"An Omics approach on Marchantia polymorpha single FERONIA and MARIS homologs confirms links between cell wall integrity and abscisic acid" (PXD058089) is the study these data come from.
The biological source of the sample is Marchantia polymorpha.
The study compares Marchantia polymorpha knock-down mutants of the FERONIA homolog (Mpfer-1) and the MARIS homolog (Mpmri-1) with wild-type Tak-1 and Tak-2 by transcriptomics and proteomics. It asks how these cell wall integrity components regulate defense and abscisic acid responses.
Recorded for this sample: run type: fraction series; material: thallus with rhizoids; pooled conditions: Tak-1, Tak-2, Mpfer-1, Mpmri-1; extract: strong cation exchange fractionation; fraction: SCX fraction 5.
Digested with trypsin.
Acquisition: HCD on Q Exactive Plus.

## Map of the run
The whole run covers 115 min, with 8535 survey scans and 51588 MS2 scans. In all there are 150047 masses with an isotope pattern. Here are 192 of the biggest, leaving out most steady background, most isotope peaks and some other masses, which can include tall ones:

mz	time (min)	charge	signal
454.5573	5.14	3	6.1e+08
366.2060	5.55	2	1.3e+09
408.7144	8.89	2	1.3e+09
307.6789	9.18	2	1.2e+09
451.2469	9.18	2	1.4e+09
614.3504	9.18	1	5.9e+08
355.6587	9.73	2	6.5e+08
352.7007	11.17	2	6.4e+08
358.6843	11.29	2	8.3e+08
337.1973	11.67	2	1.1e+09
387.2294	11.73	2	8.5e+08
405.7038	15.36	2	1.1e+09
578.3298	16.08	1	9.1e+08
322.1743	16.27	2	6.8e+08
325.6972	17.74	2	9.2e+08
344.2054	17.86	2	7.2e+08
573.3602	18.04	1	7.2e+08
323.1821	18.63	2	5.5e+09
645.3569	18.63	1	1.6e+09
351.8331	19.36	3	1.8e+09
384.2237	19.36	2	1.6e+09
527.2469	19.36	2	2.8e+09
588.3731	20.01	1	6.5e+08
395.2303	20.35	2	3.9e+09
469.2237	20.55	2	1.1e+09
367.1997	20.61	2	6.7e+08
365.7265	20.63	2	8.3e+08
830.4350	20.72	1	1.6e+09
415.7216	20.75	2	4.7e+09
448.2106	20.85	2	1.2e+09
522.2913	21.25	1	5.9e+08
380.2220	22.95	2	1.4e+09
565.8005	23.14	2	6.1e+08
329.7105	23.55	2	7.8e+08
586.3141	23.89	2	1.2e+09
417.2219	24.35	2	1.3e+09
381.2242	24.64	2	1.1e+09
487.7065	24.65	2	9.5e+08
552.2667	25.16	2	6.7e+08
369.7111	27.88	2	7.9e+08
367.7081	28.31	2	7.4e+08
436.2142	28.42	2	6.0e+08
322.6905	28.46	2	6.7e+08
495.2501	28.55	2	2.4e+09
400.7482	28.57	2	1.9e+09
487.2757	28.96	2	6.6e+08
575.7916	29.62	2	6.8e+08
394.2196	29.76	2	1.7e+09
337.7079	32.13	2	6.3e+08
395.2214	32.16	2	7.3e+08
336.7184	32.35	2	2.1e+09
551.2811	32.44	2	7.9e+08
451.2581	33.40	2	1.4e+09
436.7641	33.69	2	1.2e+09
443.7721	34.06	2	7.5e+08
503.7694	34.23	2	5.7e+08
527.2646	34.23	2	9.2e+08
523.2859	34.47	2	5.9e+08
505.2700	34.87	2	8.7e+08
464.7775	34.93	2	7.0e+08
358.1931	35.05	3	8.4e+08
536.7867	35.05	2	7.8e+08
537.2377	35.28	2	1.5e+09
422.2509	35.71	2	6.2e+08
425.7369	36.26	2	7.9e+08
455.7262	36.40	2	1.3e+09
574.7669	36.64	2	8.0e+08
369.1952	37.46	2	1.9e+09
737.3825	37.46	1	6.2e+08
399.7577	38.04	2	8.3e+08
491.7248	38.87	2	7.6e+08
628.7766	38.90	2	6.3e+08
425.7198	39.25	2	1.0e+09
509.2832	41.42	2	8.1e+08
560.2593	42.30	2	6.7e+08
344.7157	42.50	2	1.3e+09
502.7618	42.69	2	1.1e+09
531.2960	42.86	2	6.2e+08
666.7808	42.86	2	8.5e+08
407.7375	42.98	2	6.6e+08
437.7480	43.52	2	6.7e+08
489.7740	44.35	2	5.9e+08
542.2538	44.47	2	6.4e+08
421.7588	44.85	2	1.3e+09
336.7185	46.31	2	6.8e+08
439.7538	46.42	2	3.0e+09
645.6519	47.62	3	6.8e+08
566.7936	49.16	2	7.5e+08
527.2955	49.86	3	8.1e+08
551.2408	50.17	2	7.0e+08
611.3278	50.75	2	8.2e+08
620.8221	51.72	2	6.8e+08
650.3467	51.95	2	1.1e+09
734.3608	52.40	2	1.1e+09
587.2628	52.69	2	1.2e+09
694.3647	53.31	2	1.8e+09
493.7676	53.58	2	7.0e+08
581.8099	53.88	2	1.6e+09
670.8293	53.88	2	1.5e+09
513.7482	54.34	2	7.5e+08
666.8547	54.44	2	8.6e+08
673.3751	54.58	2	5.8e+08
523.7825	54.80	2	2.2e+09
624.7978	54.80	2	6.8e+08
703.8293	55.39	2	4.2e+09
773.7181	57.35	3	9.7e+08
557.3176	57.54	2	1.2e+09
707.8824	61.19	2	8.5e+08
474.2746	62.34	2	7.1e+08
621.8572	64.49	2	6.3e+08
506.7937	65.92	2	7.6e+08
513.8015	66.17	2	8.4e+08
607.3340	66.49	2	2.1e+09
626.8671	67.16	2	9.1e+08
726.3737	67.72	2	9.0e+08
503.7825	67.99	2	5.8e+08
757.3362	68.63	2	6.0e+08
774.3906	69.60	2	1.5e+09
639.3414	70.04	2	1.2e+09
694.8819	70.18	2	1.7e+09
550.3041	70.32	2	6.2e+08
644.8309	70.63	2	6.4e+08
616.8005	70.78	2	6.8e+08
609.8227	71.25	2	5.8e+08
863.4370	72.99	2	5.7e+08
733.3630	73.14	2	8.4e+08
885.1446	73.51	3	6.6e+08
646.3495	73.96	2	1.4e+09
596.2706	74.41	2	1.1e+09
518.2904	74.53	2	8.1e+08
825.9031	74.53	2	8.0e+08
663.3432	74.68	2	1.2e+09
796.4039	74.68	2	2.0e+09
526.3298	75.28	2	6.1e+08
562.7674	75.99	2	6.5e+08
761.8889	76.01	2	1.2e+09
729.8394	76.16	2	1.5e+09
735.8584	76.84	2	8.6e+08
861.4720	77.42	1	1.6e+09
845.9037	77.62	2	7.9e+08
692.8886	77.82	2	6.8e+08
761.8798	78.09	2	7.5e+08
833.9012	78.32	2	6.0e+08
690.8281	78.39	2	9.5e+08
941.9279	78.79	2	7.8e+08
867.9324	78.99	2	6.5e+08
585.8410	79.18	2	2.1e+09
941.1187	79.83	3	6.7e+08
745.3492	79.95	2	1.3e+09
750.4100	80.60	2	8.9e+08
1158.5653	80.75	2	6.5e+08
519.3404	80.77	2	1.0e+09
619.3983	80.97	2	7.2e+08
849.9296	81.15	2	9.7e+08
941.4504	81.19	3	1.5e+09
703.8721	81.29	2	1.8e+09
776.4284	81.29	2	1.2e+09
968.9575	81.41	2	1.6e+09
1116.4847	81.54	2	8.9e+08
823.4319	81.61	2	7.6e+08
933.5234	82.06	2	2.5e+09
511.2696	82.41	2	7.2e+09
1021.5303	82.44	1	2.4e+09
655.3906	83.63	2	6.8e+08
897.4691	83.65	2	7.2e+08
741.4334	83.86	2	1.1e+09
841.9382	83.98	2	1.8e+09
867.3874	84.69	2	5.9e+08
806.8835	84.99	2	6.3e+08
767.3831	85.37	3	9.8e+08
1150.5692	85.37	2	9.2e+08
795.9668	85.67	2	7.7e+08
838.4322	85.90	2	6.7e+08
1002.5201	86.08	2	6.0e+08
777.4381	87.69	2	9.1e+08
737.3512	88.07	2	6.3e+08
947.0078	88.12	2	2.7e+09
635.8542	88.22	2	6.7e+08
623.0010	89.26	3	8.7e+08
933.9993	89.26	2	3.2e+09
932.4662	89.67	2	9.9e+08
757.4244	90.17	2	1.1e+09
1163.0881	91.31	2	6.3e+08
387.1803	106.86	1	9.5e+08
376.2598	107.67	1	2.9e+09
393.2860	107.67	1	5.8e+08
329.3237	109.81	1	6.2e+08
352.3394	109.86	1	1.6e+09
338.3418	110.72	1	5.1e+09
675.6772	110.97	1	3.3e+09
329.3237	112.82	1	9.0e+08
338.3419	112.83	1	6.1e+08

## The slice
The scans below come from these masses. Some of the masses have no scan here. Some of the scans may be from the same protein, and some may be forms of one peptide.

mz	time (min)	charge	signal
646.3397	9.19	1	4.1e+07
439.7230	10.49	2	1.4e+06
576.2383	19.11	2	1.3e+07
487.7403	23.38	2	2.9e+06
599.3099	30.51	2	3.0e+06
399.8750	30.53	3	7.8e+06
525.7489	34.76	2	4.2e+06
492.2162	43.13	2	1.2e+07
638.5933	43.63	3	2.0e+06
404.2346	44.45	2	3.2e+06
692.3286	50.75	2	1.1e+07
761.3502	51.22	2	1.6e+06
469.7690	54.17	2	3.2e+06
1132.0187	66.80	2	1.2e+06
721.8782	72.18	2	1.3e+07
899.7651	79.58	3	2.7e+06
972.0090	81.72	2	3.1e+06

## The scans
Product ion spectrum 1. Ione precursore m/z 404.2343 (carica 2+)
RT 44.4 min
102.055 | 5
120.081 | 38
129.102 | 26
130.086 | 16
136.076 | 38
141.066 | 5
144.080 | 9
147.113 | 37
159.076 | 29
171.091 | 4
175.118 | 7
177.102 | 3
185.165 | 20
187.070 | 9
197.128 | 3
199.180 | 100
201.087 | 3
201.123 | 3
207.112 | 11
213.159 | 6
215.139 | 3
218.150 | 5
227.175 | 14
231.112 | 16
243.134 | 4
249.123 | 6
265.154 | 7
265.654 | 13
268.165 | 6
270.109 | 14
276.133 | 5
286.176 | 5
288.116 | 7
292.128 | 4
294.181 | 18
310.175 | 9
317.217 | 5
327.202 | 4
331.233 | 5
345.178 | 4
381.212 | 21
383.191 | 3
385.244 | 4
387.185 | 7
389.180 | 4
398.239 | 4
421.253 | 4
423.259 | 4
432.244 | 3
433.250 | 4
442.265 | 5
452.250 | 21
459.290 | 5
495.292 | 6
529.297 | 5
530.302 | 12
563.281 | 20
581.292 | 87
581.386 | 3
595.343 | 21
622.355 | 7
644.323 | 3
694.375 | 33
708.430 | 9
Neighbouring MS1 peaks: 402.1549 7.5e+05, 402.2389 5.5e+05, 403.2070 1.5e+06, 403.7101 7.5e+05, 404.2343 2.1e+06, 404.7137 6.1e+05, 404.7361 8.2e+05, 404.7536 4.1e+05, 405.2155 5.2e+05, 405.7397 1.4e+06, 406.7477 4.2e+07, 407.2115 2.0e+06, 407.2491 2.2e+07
Annotated peaks: 147.113 y(1), 294.181 y(2), 381.212 y(3), 452.250 y(4), 581.292 y(5), 694.375 y(6), 227.175 b(2), 129.102 y(1)-H2O, 130.086 y(1)-NH3, 563.281 y(5)-H2O, 199.180 a(2), 141.066 internal AS-H2O, 159.076 internal AS, 201.087 internal EA, 215.139 internal IE-CO, 243.134 internal IE, 102.055 immonium E, 120.081 immonium F
Possible peptides:
* LIEASFK (almost certain)

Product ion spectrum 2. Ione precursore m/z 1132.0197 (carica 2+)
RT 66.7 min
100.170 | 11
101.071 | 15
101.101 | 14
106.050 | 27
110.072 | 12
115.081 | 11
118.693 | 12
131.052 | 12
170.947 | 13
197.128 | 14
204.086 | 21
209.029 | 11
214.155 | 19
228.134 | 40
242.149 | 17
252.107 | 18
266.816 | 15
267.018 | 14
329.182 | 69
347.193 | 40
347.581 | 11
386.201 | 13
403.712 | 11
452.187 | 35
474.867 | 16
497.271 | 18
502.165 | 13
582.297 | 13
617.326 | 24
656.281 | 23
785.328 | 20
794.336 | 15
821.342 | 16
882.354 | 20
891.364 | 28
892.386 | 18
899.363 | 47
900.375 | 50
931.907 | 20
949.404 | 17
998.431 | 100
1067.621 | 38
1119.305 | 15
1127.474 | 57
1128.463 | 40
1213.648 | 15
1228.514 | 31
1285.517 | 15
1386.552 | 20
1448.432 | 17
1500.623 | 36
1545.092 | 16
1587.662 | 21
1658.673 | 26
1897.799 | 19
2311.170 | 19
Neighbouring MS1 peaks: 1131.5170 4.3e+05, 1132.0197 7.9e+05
Annotated peaks: 106.050 y(1), 347.193 y(3), 252.107 b(2), 452.187 b(4), 656.281 b(6), 899.363 b(8), 998.431 b(9), 1127.474 b(10), 1228.514 b(11), 1500.623 b(14), 1587.662 b(15), 794.336 b(15)++, 1658.673 b(16), 329.182 y(3)-H2O, 882.354 b(8)-NH3, 785.328 b(15)-H2O++, 821.342 b(16)-NH3++, 900.375 b(18)-NH3++, 1897.799 b(19)-H2O, 949.404 b(19)-H2O++, 214.155 internal QI-CO, 228.134 internal VQ, 242.149 internal QI, 386.201 internal GTVQ, 101.071 immonium Q, 110.072 immonium H
Possible peptides:
* HNAEGFNEVETGTNSAGTVQIS with an M+1 precursor (almost certain)

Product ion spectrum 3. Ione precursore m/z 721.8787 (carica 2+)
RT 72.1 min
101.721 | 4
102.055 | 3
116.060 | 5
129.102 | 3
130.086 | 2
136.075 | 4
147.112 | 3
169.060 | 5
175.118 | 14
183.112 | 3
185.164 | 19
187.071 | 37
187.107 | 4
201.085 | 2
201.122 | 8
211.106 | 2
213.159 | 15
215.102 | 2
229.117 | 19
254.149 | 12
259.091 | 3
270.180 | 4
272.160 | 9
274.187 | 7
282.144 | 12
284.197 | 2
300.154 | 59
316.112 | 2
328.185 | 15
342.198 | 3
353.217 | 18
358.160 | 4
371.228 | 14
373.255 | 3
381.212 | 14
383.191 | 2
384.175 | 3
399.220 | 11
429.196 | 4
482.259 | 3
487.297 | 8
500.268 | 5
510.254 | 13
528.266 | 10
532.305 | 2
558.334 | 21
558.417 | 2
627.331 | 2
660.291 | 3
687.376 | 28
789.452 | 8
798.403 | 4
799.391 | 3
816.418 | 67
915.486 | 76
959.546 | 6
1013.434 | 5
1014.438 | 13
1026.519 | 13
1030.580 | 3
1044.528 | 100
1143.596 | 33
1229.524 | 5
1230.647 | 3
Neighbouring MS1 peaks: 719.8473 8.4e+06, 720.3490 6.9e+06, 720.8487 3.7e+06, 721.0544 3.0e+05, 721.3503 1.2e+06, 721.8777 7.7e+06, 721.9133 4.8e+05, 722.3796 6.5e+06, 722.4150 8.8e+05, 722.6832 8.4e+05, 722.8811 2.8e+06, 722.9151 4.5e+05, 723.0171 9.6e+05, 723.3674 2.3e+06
Annotated peaks: 175.118 y(1), 274.187 y(2), 373.255 y(3), 487.297 y(4), 558.334 y(5), 687.376 y(6), 816.418 y(7), 915.486 y(8), 1044.528 y(9), 1143.596 y(10), 187.071 b(2), 300.154 b(3), 399.220 b(4), 528.266 b(5), 627.331 b(6), 798.403 y(7)-H2O, 799.391 y(7)-NH3, 1026.519 y(9)-H2O, 169.060 b(2)-H2O, 282.144 b(3)-H2O, 381.212 b(4)-H2O, 510.254 b(5)-H2O, 102.055 a(1), 272.160 a(3), 371.228 a(4), 500.268 a(5), 185.164 internal LV-CO, 201.085 internal EA, 201.122 internal VE-CO, 211.106 internal VE-H2O, 213.159 internal LV, 229.117 internal VE, 259.091 internal EE, 270.180 internal GLV, 328.185 internal VEV, 342.198 internal LVE, 358.160 internal EVE, 429.196 internal VEEA
Possible peptides:
* EGLVEVEEANVVR (almost certain)

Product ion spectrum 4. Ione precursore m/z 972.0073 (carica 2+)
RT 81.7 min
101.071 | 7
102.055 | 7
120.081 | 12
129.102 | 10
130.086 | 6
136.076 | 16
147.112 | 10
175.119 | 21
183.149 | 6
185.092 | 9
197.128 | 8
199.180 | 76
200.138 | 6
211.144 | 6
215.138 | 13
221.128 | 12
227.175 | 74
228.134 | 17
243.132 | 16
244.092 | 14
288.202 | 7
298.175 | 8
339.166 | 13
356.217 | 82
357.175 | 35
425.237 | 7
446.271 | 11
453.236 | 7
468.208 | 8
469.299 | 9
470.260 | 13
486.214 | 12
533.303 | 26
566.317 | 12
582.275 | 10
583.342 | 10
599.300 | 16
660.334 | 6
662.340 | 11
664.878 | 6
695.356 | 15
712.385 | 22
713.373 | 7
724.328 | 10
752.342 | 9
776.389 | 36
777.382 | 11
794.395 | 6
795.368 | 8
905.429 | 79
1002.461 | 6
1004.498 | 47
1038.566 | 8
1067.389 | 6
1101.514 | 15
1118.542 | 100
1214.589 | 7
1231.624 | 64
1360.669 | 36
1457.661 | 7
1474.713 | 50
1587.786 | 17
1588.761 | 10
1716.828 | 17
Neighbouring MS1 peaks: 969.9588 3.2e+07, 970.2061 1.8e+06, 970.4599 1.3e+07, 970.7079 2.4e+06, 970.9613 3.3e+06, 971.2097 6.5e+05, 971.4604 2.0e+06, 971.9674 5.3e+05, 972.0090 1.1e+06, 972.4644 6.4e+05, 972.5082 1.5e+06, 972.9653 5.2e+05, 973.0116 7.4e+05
Annotated peaks: 175.119 y(1), 288.202 y(2), 446.271 y(4), 533.303 y(5), 662.340 y(6), 776.389 y(7), 905.429 y(8), 1004.498 y(9), 1118.542 y(10), 1231.624 y(11), 1360.669 y(12), 1474.713 y(13), 1587.786 y(14), 794.395 y(14)++, 1716.828 y(15), 227.175 b(2), 356.217 b(3), 469.299 b(4), 583.342 b(5), 712.385 b(6), 1101.514 y(10)-NH3, 1214.589 y(11)-NH3, 566.317 b(5)-NH3, 695.356 b(6)-NH3, 199.180 a(2), 197.128 internal TL-H2O, 200.138 internal LN-CO, 215.138 internal TL, 228.134 internal LN, 243.132 internal IE, 244.092 internal NE, 339.166 internal ELN-H2O, 357.175 internal ELN, 470.260 internal IELN, 102.055 immonium E
Possible peptides:
* IIELNELNVENESGTLR (almost certain)

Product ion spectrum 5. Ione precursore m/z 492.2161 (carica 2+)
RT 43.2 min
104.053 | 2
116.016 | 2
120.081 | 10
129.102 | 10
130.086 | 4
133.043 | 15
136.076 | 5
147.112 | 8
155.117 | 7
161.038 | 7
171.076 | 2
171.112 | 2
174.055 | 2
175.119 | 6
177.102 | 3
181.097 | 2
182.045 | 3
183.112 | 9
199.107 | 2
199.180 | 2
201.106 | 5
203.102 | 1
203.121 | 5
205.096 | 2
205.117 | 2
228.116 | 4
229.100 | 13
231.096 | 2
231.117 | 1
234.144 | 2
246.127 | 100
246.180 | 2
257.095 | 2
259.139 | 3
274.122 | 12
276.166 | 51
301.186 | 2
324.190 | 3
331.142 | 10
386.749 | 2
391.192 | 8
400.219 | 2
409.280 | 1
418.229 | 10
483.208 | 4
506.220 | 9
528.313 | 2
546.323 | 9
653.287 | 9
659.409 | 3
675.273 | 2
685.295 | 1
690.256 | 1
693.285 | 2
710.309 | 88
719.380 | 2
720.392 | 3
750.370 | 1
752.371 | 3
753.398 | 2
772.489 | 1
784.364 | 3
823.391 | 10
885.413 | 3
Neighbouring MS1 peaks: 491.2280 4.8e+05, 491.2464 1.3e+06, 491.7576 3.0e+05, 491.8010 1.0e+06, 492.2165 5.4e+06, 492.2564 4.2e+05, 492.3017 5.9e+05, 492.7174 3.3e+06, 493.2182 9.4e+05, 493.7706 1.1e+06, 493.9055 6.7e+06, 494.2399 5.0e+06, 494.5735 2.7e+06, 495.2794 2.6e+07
Annotated peaks: no assignments
Possible peptides: no confident match

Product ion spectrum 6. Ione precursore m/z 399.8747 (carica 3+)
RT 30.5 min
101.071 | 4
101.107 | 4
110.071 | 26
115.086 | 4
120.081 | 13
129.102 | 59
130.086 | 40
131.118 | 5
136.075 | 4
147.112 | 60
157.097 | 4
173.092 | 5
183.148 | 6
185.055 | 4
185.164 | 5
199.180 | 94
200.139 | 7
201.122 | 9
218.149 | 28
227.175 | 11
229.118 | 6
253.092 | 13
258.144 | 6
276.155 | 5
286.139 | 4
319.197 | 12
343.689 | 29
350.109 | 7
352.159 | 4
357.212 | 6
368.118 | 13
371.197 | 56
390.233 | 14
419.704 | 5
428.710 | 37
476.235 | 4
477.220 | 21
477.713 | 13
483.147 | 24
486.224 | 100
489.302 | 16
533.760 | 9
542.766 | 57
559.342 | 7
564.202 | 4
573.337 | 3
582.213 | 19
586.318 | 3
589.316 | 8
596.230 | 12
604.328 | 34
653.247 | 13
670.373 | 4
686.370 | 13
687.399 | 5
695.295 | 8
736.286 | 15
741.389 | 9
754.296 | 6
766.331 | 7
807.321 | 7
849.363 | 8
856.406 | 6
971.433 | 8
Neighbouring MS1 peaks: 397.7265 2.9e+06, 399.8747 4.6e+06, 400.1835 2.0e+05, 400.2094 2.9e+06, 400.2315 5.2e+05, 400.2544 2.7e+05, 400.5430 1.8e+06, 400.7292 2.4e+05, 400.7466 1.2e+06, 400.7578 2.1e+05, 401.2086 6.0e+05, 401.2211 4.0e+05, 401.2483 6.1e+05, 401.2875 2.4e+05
Annotated peaks: 147.112 y(1), 218.149 y(2), 319.197 y(3), 390.233 y(4), 489.302 y(5), 604.328 y(6), 741.389 y(7), 371.197 y(7)++, 856.406 y(8), 428.710 y(8)++, 971.433 y(9), 486.224 y(9)++, 542.766 y(10)++, 227.175 b(2), 129.102 y(1)-H2O, 130.086 y(1)-NH3, 200.139 y(2)-H2O, 201.122 y(2)-NH3, 586.318 y(6)-H2O, 419.704 y(8)-H2O++, 477.220 y(9)-H2O++, 477.713 y(9)-NH3++, 533.760 y(10)-H2O++, 199.180 a(2), 173.092 internal AT, 229.118 internal ID, 253.092 internal DH, 286.139 internal DVA, 352.159 internal HDV, 368.118 internal DDH, 483.147 internal DDHD, 101.107 immonium K, 110.071 immonium H
Possible peptides:
* LIDDHDVATAK (almost certain)

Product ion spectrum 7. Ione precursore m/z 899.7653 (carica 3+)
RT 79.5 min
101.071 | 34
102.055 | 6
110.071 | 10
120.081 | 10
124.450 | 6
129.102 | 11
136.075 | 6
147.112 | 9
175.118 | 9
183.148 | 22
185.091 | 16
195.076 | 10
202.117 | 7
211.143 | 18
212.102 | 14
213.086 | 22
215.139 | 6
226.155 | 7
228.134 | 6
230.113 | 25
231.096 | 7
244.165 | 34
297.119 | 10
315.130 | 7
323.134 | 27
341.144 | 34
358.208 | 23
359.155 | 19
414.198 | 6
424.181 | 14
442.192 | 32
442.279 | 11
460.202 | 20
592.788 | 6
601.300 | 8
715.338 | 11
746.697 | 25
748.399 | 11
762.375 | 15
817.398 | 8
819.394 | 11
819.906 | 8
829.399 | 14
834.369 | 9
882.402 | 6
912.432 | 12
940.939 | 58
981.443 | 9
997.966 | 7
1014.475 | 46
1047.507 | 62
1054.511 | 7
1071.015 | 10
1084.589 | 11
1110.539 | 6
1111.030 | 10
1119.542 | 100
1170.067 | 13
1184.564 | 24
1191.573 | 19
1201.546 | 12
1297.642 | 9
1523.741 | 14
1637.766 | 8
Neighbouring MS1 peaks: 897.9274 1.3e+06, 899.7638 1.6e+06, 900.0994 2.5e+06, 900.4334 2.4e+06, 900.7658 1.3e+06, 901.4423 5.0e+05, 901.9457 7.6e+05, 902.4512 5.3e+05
Annotated peaks: 147.112 y(1), 244.165 y(2), 358.208 y(3), 748.399 y(7), 1047.507 y(10), 1184.564 y(11), 592.788 y(11)++, 1297.642 y(12), 1523.741 y(14), 762.375 y(14)++, 819.394 y(15)++, 912.432 y(17)++, 940.939 y(18)++, 1014.475 y(19)++, 1071.015 y(20)++, 1119.542 y(21)++, 1170.067 y(22)++, 231.096 b(2), 359.155 b(3), 460.202 b(4), 817.398 b(7), 129.102 y(1)-H2O, 226.155 y(2)-H2O, 1110.539 y(21)-H2O++, 1111.030 y(21)-NH3++, 213.086 b(2)-H2O, 341.144 b(3)-H2O, 442.192 b(4)-H2O, 102.055 a(1), 183.148 internal PL-CO, 185.091 internal PS, 202.117 internal TQ-CO, 211.143 internal PL, 212.102 internal NP, 230.113 internal TQ, 601.300 internal PLFGGE, 101.071 immonium Q, 110.071 immonium H, 120.081 immonium F
Possible peptides:
* ETQTPLFGGENPELHPSDFSGVNPK (almost certain)

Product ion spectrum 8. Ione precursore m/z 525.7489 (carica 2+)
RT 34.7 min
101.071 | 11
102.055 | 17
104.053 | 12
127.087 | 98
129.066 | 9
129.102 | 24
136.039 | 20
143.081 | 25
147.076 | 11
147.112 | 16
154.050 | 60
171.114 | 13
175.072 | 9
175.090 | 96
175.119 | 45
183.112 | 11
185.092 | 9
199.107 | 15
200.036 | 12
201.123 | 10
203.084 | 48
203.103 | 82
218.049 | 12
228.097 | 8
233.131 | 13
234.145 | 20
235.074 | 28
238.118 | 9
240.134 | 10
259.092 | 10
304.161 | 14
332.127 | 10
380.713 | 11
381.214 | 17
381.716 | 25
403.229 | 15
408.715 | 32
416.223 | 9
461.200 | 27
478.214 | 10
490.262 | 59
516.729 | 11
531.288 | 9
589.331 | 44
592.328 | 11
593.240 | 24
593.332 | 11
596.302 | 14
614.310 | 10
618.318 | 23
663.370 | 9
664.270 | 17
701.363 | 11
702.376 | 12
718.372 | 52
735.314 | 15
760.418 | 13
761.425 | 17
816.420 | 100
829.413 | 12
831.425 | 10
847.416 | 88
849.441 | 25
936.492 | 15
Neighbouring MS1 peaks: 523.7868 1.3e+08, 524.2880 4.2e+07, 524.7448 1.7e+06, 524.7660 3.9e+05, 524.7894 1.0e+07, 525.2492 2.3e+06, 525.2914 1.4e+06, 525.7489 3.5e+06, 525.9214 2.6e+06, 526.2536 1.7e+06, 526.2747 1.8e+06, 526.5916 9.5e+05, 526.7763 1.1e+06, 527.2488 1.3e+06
Annotated peaks: 175.119 y(1), 304.161 y(2), 403.229 y(3), 490.262 y(4), 589.331 y(5), 718.372 y(6), 847.416 y(7), 203.084 b(2), 332.127 b(3), 175.090 a(2), 102.055 immonium E, 104.053 immonium M
Possible peptides:
* AMEEVSVER with an M+1 precursor (highly likely)

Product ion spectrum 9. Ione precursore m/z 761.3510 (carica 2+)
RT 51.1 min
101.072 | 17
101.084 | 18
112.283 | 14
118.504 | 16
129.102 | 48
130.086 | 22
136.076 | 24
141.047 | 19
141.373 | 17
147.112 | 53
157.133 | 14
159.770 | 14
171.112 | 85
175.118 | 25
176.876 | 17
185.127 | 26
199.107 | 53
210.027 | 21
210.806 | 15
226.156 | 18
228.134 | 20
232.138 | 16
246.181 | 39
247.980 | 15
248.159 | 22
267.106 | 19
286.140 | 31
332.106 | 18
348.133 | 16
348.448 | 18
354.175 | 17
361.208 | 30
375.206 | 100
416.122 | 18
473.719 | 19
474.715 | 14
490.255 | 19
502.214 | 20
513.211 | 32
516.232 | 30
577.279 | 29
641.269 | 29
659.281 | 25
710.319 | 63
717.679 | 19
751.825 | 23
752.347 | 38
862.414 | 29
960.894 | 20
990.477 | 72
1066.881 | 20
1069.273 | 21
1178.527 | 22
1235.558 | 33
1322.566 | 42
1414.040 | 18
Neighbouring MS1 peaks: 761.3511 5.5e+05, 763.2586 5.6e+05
Annotated peaks: 147.112 y(1), 375.206 y(3), 862.414 y(8), 990.477 y(10), 1178.527 y(12), 1235.558 y(13), 710.319 y(15)++, 199.107 b(2), 286.140 b(3), 659.281 b(8), 129.102 y(1)-H2O, 130.086 y(1)-NH3, 513.211 b(6)-H2O, 641.269 b(8)-H2O, 171.112 a(2)
Possible peptides:
* TPSGGMGATPGMTPMK with an M+1 precursor (almost certain)

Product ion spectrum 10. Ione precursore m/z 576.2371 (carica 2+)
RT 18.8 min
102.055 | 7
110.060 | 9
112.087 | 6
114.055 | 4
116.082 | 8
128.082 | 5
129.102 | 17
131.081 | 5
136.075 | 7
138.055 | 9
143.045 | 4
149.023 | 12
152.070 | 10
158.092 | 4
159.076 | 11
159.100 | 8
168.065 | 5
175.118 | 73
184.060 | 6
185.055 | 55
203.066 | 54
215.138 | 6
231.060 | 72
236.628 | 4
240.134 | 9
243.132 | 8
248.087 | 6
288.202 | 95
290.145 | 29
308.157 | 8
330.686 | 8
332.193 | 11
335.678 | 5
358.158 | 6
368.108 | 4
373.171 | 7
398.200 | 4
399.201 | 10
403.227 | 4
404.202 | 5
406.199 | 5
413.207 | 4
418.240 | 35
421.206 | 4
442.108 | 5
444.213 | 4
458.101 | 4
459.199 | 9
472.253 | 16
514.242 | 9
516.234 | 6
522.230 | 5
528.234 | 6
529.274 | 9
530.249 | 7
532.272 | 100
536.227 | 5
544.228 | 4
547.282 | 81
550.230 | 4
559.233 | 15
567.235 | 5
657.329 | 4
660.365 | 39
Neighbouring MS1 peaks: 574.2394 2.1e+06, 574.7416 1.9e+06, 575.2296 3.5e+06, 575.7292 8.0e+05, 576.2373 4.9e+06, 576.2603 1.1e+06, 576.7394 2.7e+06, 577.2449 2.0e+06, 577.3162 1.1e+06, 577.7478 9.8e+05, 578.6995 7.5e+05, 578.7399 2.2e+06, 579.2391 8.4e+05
Annotated peaks: no assignments
Possible peptides: unassigned

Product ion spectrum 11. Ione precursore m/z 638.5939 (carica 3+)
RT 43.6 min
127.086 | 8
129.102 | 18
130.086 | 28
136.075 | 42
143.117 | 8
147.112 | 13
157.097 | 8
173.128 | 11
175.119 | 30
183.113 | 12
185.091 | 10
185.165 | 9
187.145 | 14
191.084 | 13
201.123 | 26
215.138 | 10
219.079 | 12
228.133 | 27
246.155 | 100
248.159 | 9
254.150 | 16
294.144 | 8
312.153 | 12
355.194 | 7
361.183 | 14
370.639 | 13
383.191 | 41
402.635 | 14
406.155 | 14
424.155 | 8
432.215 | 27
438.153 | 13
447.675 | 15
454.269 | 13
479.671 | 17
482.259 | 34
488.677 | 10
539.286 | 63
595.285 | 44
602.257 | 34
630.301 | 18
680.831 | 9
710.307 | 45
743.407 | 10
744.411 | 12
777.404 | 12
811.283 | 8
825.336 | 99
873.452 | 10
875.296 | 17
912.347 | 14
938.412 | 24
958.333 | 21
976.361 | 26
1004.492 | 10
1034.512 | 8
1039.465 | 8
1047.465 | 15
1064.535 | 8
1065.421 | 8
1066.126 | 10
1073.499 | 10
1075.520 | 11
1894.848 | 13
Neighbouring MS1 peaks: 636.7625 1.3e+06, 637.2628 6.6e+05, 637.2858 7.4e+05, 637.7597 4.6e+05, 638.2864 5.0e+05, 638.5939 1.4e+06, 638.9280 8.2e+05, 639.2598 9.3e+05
Annotated peaks: 175.119 y(1), 246.155 y(2), 361.183 y(3), 432.215 y(4), 595.285 y(5), 710.307 y(6), 825.336 y(7), 938.412 y(8), 1039.465 y(9), 219.079 b(2), 402.635 b(7)++, 875.296 b(8), 438.153 b(8)++, 488.677 b(9)++, 912.347 b(9)-CH4SO, 958.333 b(9)-H2O, 479.671 b(9)-H2O++, 191.084 a(2), 187.145 internal TL-CO, 215.138 internal TL, 136.075 immonium Y
Possible peptides:
* M[Oxidation]AM[Oxidation]GHEDATLDDYADAR (almost certain)

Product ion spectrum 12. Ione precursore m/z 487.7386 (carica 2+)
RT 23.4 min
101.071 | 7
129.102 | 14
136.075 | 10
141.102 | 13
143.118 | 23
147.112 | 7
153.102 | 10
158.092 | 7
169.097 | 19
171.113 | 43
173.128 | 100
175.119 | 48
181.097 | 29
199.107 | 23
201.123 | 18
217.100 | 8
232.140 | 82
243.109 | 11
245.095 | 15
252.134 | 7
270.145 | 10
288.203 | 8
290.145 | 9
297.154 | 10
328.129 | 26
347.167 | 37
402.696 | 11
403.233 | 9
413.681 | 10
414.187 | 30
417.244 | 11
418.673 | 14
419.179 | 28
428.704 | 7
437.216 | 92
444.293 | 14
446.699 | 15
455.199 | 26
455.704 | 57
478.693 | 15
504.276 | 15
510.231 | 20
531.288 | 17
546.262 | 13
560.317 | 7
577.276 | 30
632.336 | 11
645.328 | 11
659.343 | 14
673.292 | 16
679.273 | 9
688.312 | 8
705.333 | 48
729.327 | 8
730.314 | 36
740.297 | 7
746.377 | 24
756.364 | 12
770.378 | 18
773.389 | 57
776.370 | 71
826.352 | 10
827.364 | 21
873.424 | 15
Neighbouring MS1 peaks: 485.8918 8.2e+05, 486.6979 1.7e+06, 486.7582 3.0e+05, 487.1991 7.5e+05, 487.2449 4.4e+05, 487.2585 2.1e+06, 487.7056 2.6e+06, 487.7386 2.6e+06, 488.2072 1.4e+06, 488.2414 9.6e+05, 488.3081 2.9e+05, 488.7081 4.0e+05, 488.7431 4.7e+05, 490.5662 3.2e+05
Annotated peaks: 175.119 y(1), 417.244 y(3), 577.276 y(4), 705.333 y(5), 776.370 y(6), 873.424 y(7), 437.216 y(7)++, 199.107 b(2), 270.145 b(3), 158.092 y(1)-NH3, 688.312 y(5)-NH3, 428.704 y(7)-NH3++, 181.097 b(2)-H2O, 252.134 b(3)-H2O, 171.113 a(2), 297.154 internal PAQ, 101.071 immonium Q
Possible peptides:
* TPAQC[Carbamidomethyl]LER (almost certain)
Further peaks fit a co-eluting peptide: M[Oxidation]PGYYDGR [z=2] - 232.140 y(2), 245.095 b(2), 347.167 y(3), 510.231 y(4), 673.292 y(5), 730.314 y(6), 827.364 y(7)

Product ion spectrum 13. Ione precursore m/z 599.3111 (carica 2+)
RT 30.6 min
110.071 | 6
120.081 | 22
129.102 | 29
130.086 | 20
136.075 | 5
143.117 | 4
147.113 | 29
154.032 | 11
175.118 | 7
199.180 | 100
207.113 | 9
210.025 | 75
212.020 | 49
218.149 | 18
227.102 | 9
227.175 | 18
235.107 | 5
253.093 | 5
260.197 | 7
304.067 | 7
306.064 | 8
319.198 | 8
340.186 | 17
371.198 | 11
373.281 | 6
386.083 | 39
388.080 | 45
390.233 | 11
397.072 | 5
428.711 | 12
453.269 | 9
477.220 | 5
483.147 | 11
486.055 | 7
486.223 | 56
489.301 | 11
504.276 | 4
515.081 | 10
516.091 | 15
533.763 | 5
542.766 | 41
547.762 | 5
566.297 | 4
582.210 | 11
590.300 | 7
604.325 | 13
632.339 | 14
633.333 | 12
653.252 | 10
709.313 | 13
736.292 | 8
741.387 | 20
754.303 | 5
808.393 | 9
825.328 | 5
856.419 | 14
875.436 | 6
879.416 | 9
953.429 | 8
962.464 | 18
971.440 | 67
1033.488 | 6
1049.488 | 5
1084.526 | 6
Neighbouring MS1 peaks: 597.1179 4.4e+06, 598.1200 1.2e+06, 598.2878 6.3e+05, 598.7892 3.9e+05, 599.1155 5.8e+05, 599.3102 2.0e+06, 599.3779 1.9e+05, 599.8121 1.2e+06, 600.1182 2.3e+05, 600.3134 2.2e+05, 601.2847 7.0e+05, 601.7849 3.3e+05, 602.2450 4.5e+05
The same neutral mass as scan 6, at another charge and at about the same time. The peaks in common include scan 6's y(6), y(7), y(7)++, y(8), y(8)++, y(9), y(9)++ and y(10)++.
Annotated peaks: 147.113 y(1), 218.149 y(2), 319.198 y(3), 390.233 y(4), 489.301 y(5), 604.325 y(6), 741.387 y(7), 371.198 y(7)++, 856.419 y(8), 428.711 y(8)++, 971.440 y(9), 486.223 y(9)++, 1084.526 y(10), 542.766 y(10)++, 227.175 b(2), 709.313 b(6), 879.416 b(8), 129.102 y(1)-H2O, 130.086 y(1)-NH3, 953.429 y(9)-H2O, 477.220 y(9)-H2O++, 533.763 y(10)-H2O++, 962.464 b(9)-H2O, 1033.488 b(10)-H2O, 199.180 a(2), 590.300 p-H2O++, 253.093 internal DH, 483.147 internal DDHD, 110.071 immonium H
Possible peptides:
* LIDDHDVATAK (almost certain)

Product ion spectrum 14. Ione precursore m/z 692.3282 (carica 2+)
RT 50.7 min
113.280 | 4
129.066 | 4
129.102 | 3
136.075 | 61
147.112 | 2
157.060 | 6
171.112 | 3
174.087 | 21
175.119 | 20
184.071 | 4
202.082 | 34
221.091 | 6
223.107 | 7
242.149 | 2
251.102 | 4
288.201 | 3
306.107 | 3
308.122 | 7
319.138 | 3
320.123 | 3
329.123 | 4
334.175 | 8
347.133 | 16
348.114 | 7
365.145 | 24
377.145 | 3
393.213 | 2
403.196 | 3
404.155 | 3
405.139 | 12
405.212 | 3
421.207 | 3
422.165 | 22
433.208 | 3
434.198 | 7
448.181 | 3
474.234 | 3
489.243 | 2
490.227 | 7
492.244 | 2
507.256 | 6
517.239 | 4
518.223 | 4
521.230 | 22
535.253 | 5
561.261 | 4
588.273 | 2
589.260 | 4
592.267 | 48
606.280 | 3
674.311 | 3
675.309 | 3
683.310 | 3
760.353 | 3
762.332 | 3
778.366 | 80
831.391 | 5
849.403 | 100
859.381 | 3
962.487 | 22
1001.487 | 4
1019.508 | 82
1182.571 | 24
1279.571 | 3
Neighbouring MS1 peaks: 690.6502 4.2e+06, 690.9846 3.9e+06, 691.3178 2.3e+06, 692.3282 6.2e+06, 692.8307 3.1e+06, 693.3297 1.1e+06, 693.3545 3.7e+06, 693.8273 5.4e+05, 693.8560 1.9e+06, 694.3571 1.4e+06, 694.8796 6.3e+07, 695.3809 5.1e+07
Annotated peaks: 175.119 y(1), 434.198 y(4), 521.230 y(5), 592.267 y(6), 778.366 y(8), 849.403 y(9), 962.487 y(10), 1019.508 y(11), 1182.571 y(12), 202.082 b(2), 365.145 b(3), 422.165 b(4), 535.253 b(5), 674.311 y(7)-NH3, 760.353 y(8)-H2O, 831.391 y(9)-H2O, 184.071 b(2)-H2O, 347.133 b(3)-H2O, 348.114 b(3)-NH3, 404.155 b(4)-H2O, 405.139 b(4)-NH3, 517.239 b(5)-H2O, 518.223 b(5)-NH3, 588.273 b(6)-H2O, 589.260 b(6)-NH3, 675.309 b(7)-H2O, 174.087 a(2), 507.256 a(5), 171.112 internal GL, 221.091 internal YG, 223.107 internal SY-CO, 242.149 internal GLA, 251.102 internal SY, 308.122 internal SYG, 334.175 internal YGL, 405.212 internal YGLA, 421.207 internal SYGL, 136.075 immonium Y
Possible peptides:
* NSYGLASVASSGDR (almost certain)

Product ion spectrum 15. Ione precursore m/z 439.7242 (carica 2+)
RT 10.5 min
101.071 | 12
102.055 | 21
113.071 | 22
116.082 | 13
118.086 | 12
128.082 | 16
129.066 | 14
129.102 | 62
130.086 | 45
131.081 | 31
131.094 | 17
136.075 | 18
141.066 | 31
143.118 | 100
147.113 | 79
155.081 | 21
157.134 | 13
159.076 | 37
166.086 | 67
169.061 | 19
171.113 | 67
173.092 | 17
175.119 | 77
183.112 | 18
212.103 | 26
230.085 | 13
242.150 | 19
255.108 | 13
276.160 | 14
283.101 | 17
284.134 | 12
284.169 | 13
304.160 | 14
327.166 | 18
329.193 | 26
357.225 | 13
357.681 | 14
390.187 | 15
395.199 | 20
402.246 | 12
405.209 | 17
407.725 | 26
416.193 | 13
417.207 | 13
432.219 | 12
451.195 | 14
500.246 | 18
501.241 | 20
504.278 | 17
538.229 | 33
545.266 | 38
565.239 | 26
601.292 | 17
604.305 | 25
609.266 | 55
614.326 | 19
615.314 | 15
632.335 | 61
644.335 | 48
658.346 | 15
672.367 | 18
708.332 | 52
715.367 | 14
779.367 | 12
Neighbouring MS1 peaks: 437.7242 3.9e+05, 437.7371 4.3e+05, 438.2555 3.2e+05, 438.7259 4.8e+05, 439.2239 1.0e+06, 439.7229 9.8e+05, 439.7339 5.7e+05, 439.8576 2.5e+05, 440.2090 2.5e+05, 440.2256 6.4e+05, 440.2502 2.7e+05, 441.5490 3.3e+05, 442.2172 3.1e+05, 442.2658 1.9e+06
Annotated peaks: 175.119 y(1), 304.160 y(2), 405.209 y(3), 504.278 y(4), 632.335 y(5), 779.367 y(6), 390.187 y(6)++, 614.326 y(5)-H2O, 615.314 y(5)-NH3, 715.367 y(6)-CH4SO, 183.112 b(2)-CH4SO, 407.725 p-CH4SO++, 101.071 immonium Q, 102.055 immonium E
Possible peptides:
* VM[Oxidation]QVTER (highly likely)

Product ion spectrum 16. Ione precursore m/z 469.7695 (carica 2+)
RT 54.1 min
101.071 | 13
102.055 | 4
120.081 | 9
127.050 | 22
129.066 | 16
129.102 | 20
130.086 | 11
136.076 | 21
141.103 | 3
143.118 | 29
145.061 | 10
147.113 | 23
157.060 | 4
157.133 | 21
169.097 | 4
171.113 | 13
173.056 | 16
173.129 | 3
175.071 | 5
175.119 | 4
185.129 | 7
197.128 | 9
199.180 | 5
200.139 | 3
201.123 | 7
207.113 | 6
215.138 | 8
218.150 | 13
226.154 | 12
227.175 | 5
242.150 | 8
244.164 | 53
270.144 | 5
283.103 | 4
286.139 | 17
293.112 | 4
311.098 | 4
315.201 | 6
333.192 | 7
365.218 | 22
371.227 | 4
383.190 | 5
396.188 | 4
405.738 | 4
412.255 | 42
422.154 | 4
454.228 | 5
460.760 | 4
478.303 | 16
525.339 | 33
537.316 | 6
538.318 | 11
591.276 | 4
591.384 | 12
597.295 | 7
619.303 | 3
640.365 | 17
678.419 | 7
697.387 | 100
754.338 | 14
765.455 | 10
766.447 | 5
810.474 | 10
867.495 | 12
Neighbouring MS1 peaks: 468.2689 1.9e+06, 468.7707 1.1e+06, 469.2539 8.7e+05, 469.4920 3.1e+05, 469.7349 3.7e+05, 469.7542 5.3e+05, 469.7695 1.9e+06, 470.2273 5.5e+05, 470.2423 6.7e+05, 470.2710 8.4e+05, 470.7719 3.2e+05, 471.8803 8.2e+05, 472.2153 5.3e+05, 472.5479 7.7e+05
Annotated peaks: 147.113 y(1), 244.164 y(2), 315.201 y(3), 412.255 y(4), 525.339 y(5), 640.365 y(6), 697.387 y(7), 810.474 y(8), 405.738 y(8)++, 867.495 y(9), 129.066 b(2), 242.150 b(3), 129.102 y(1)-H2O, 130.086 y(1)-NH3, 226.154 y(2)-H2O, 396.188 b(5)-H2O, 101.071 a(2), 460.760 p-H2O++, 141.103 internal PA-CO, 143.118 internal GL-CO, 169.097 internal PA, 171.113 internal GL, 286.139 internal LGD, 383.190 internal GDLP
Possible peptides:
* AGLGDLPAPK (almost certain)
Further peaks fit a co-eluting peptide: GDSSLIFAK [z=2] - 173.056 b(2), 218.150 y(2), 365.218 y(3), 478.303 y(4), 591.384 y(5), 678.419 y(6), 765.455 y(7)

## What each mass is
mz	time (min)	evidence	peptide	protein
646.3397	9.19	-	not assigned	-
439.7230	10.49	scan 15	VM[Oxidation]QVTER	Protein kinase domain-containing protein (A0AAF6C0B8)
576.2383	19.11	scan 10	not assigned	-
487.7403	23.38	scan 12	TPAQC[Carbamidomethyl]LER	Uncharacterized protein (A0AAF6ANL3)
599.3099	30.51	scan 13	LIDDHDVATAK	Uncharacterized protein (A0AAF6ANL3)
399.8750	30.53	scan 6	LIDDHDVATAK	Uncharacterized protein (A0AAF6ANL3)
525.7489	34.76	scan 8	AMEEVSVER with an M+1 precursor	Uncharacterized protein (A0AAF6ANL3)
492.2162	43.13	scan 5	not assigned	-
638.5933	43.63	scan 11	M[Oxidation]AM[Oxidation]GHEDATLDDYADAR	Uncharacterized protein (A0AAF6ANL3)
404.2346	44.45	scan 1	LIEASFK	Uncharacterized protein (A0AAF6ANL3)
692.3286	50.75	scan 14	NSYGLASVASSGDR	Uncharacterized protein (A0AAF6ANL3)
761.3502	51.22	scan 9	TPSGGMGATPGMTPMK with an M+1 precursor	Uncharacterized protein (A0AAF6ANL3)
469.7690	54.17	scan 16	AGLGDLPAPK	Uncharacterized protein (A0AAF6ANL3)
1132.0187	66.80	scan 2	HNAEGFNEVETGTNSAGTVQIS with an M+1 precursor	Uncharacterized protein (A0AAF6ANL3)
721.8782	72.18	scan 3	EGLVEVEEANVVR	Uncharacterized protein (A0AAF6ANL3)
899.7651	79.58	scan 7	ETQTPLFGGENPELHPSDFSGVNPK	Uncharacterized protein (A0AAF6ANL3)
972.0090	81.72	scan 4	IIELNELNVENESGTLR	Protein kinase domain-containing protein (A0AAF6C0B8)

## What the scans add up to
- Scans 1, 2, 3, 6, 7, 8, 9, 11, 12, 13, 14 and 16: 11 peptides of Uncharacterized protein (Mp_1g10310, A0AAF6ANL3). These scans cover residues 91-98, 378-402, 418-433, 480-489, 645-661, 675-688, 734-740, 801-811, 882-890 and 920-954 of its 954 residues.
- Scans 4 and 15: 2 peptides of Protein kinase domain-containing protein (Mp_7g16360, A0AAF6C0B8). These scans cover residues 105-111 and 421-437 of its 710 residues.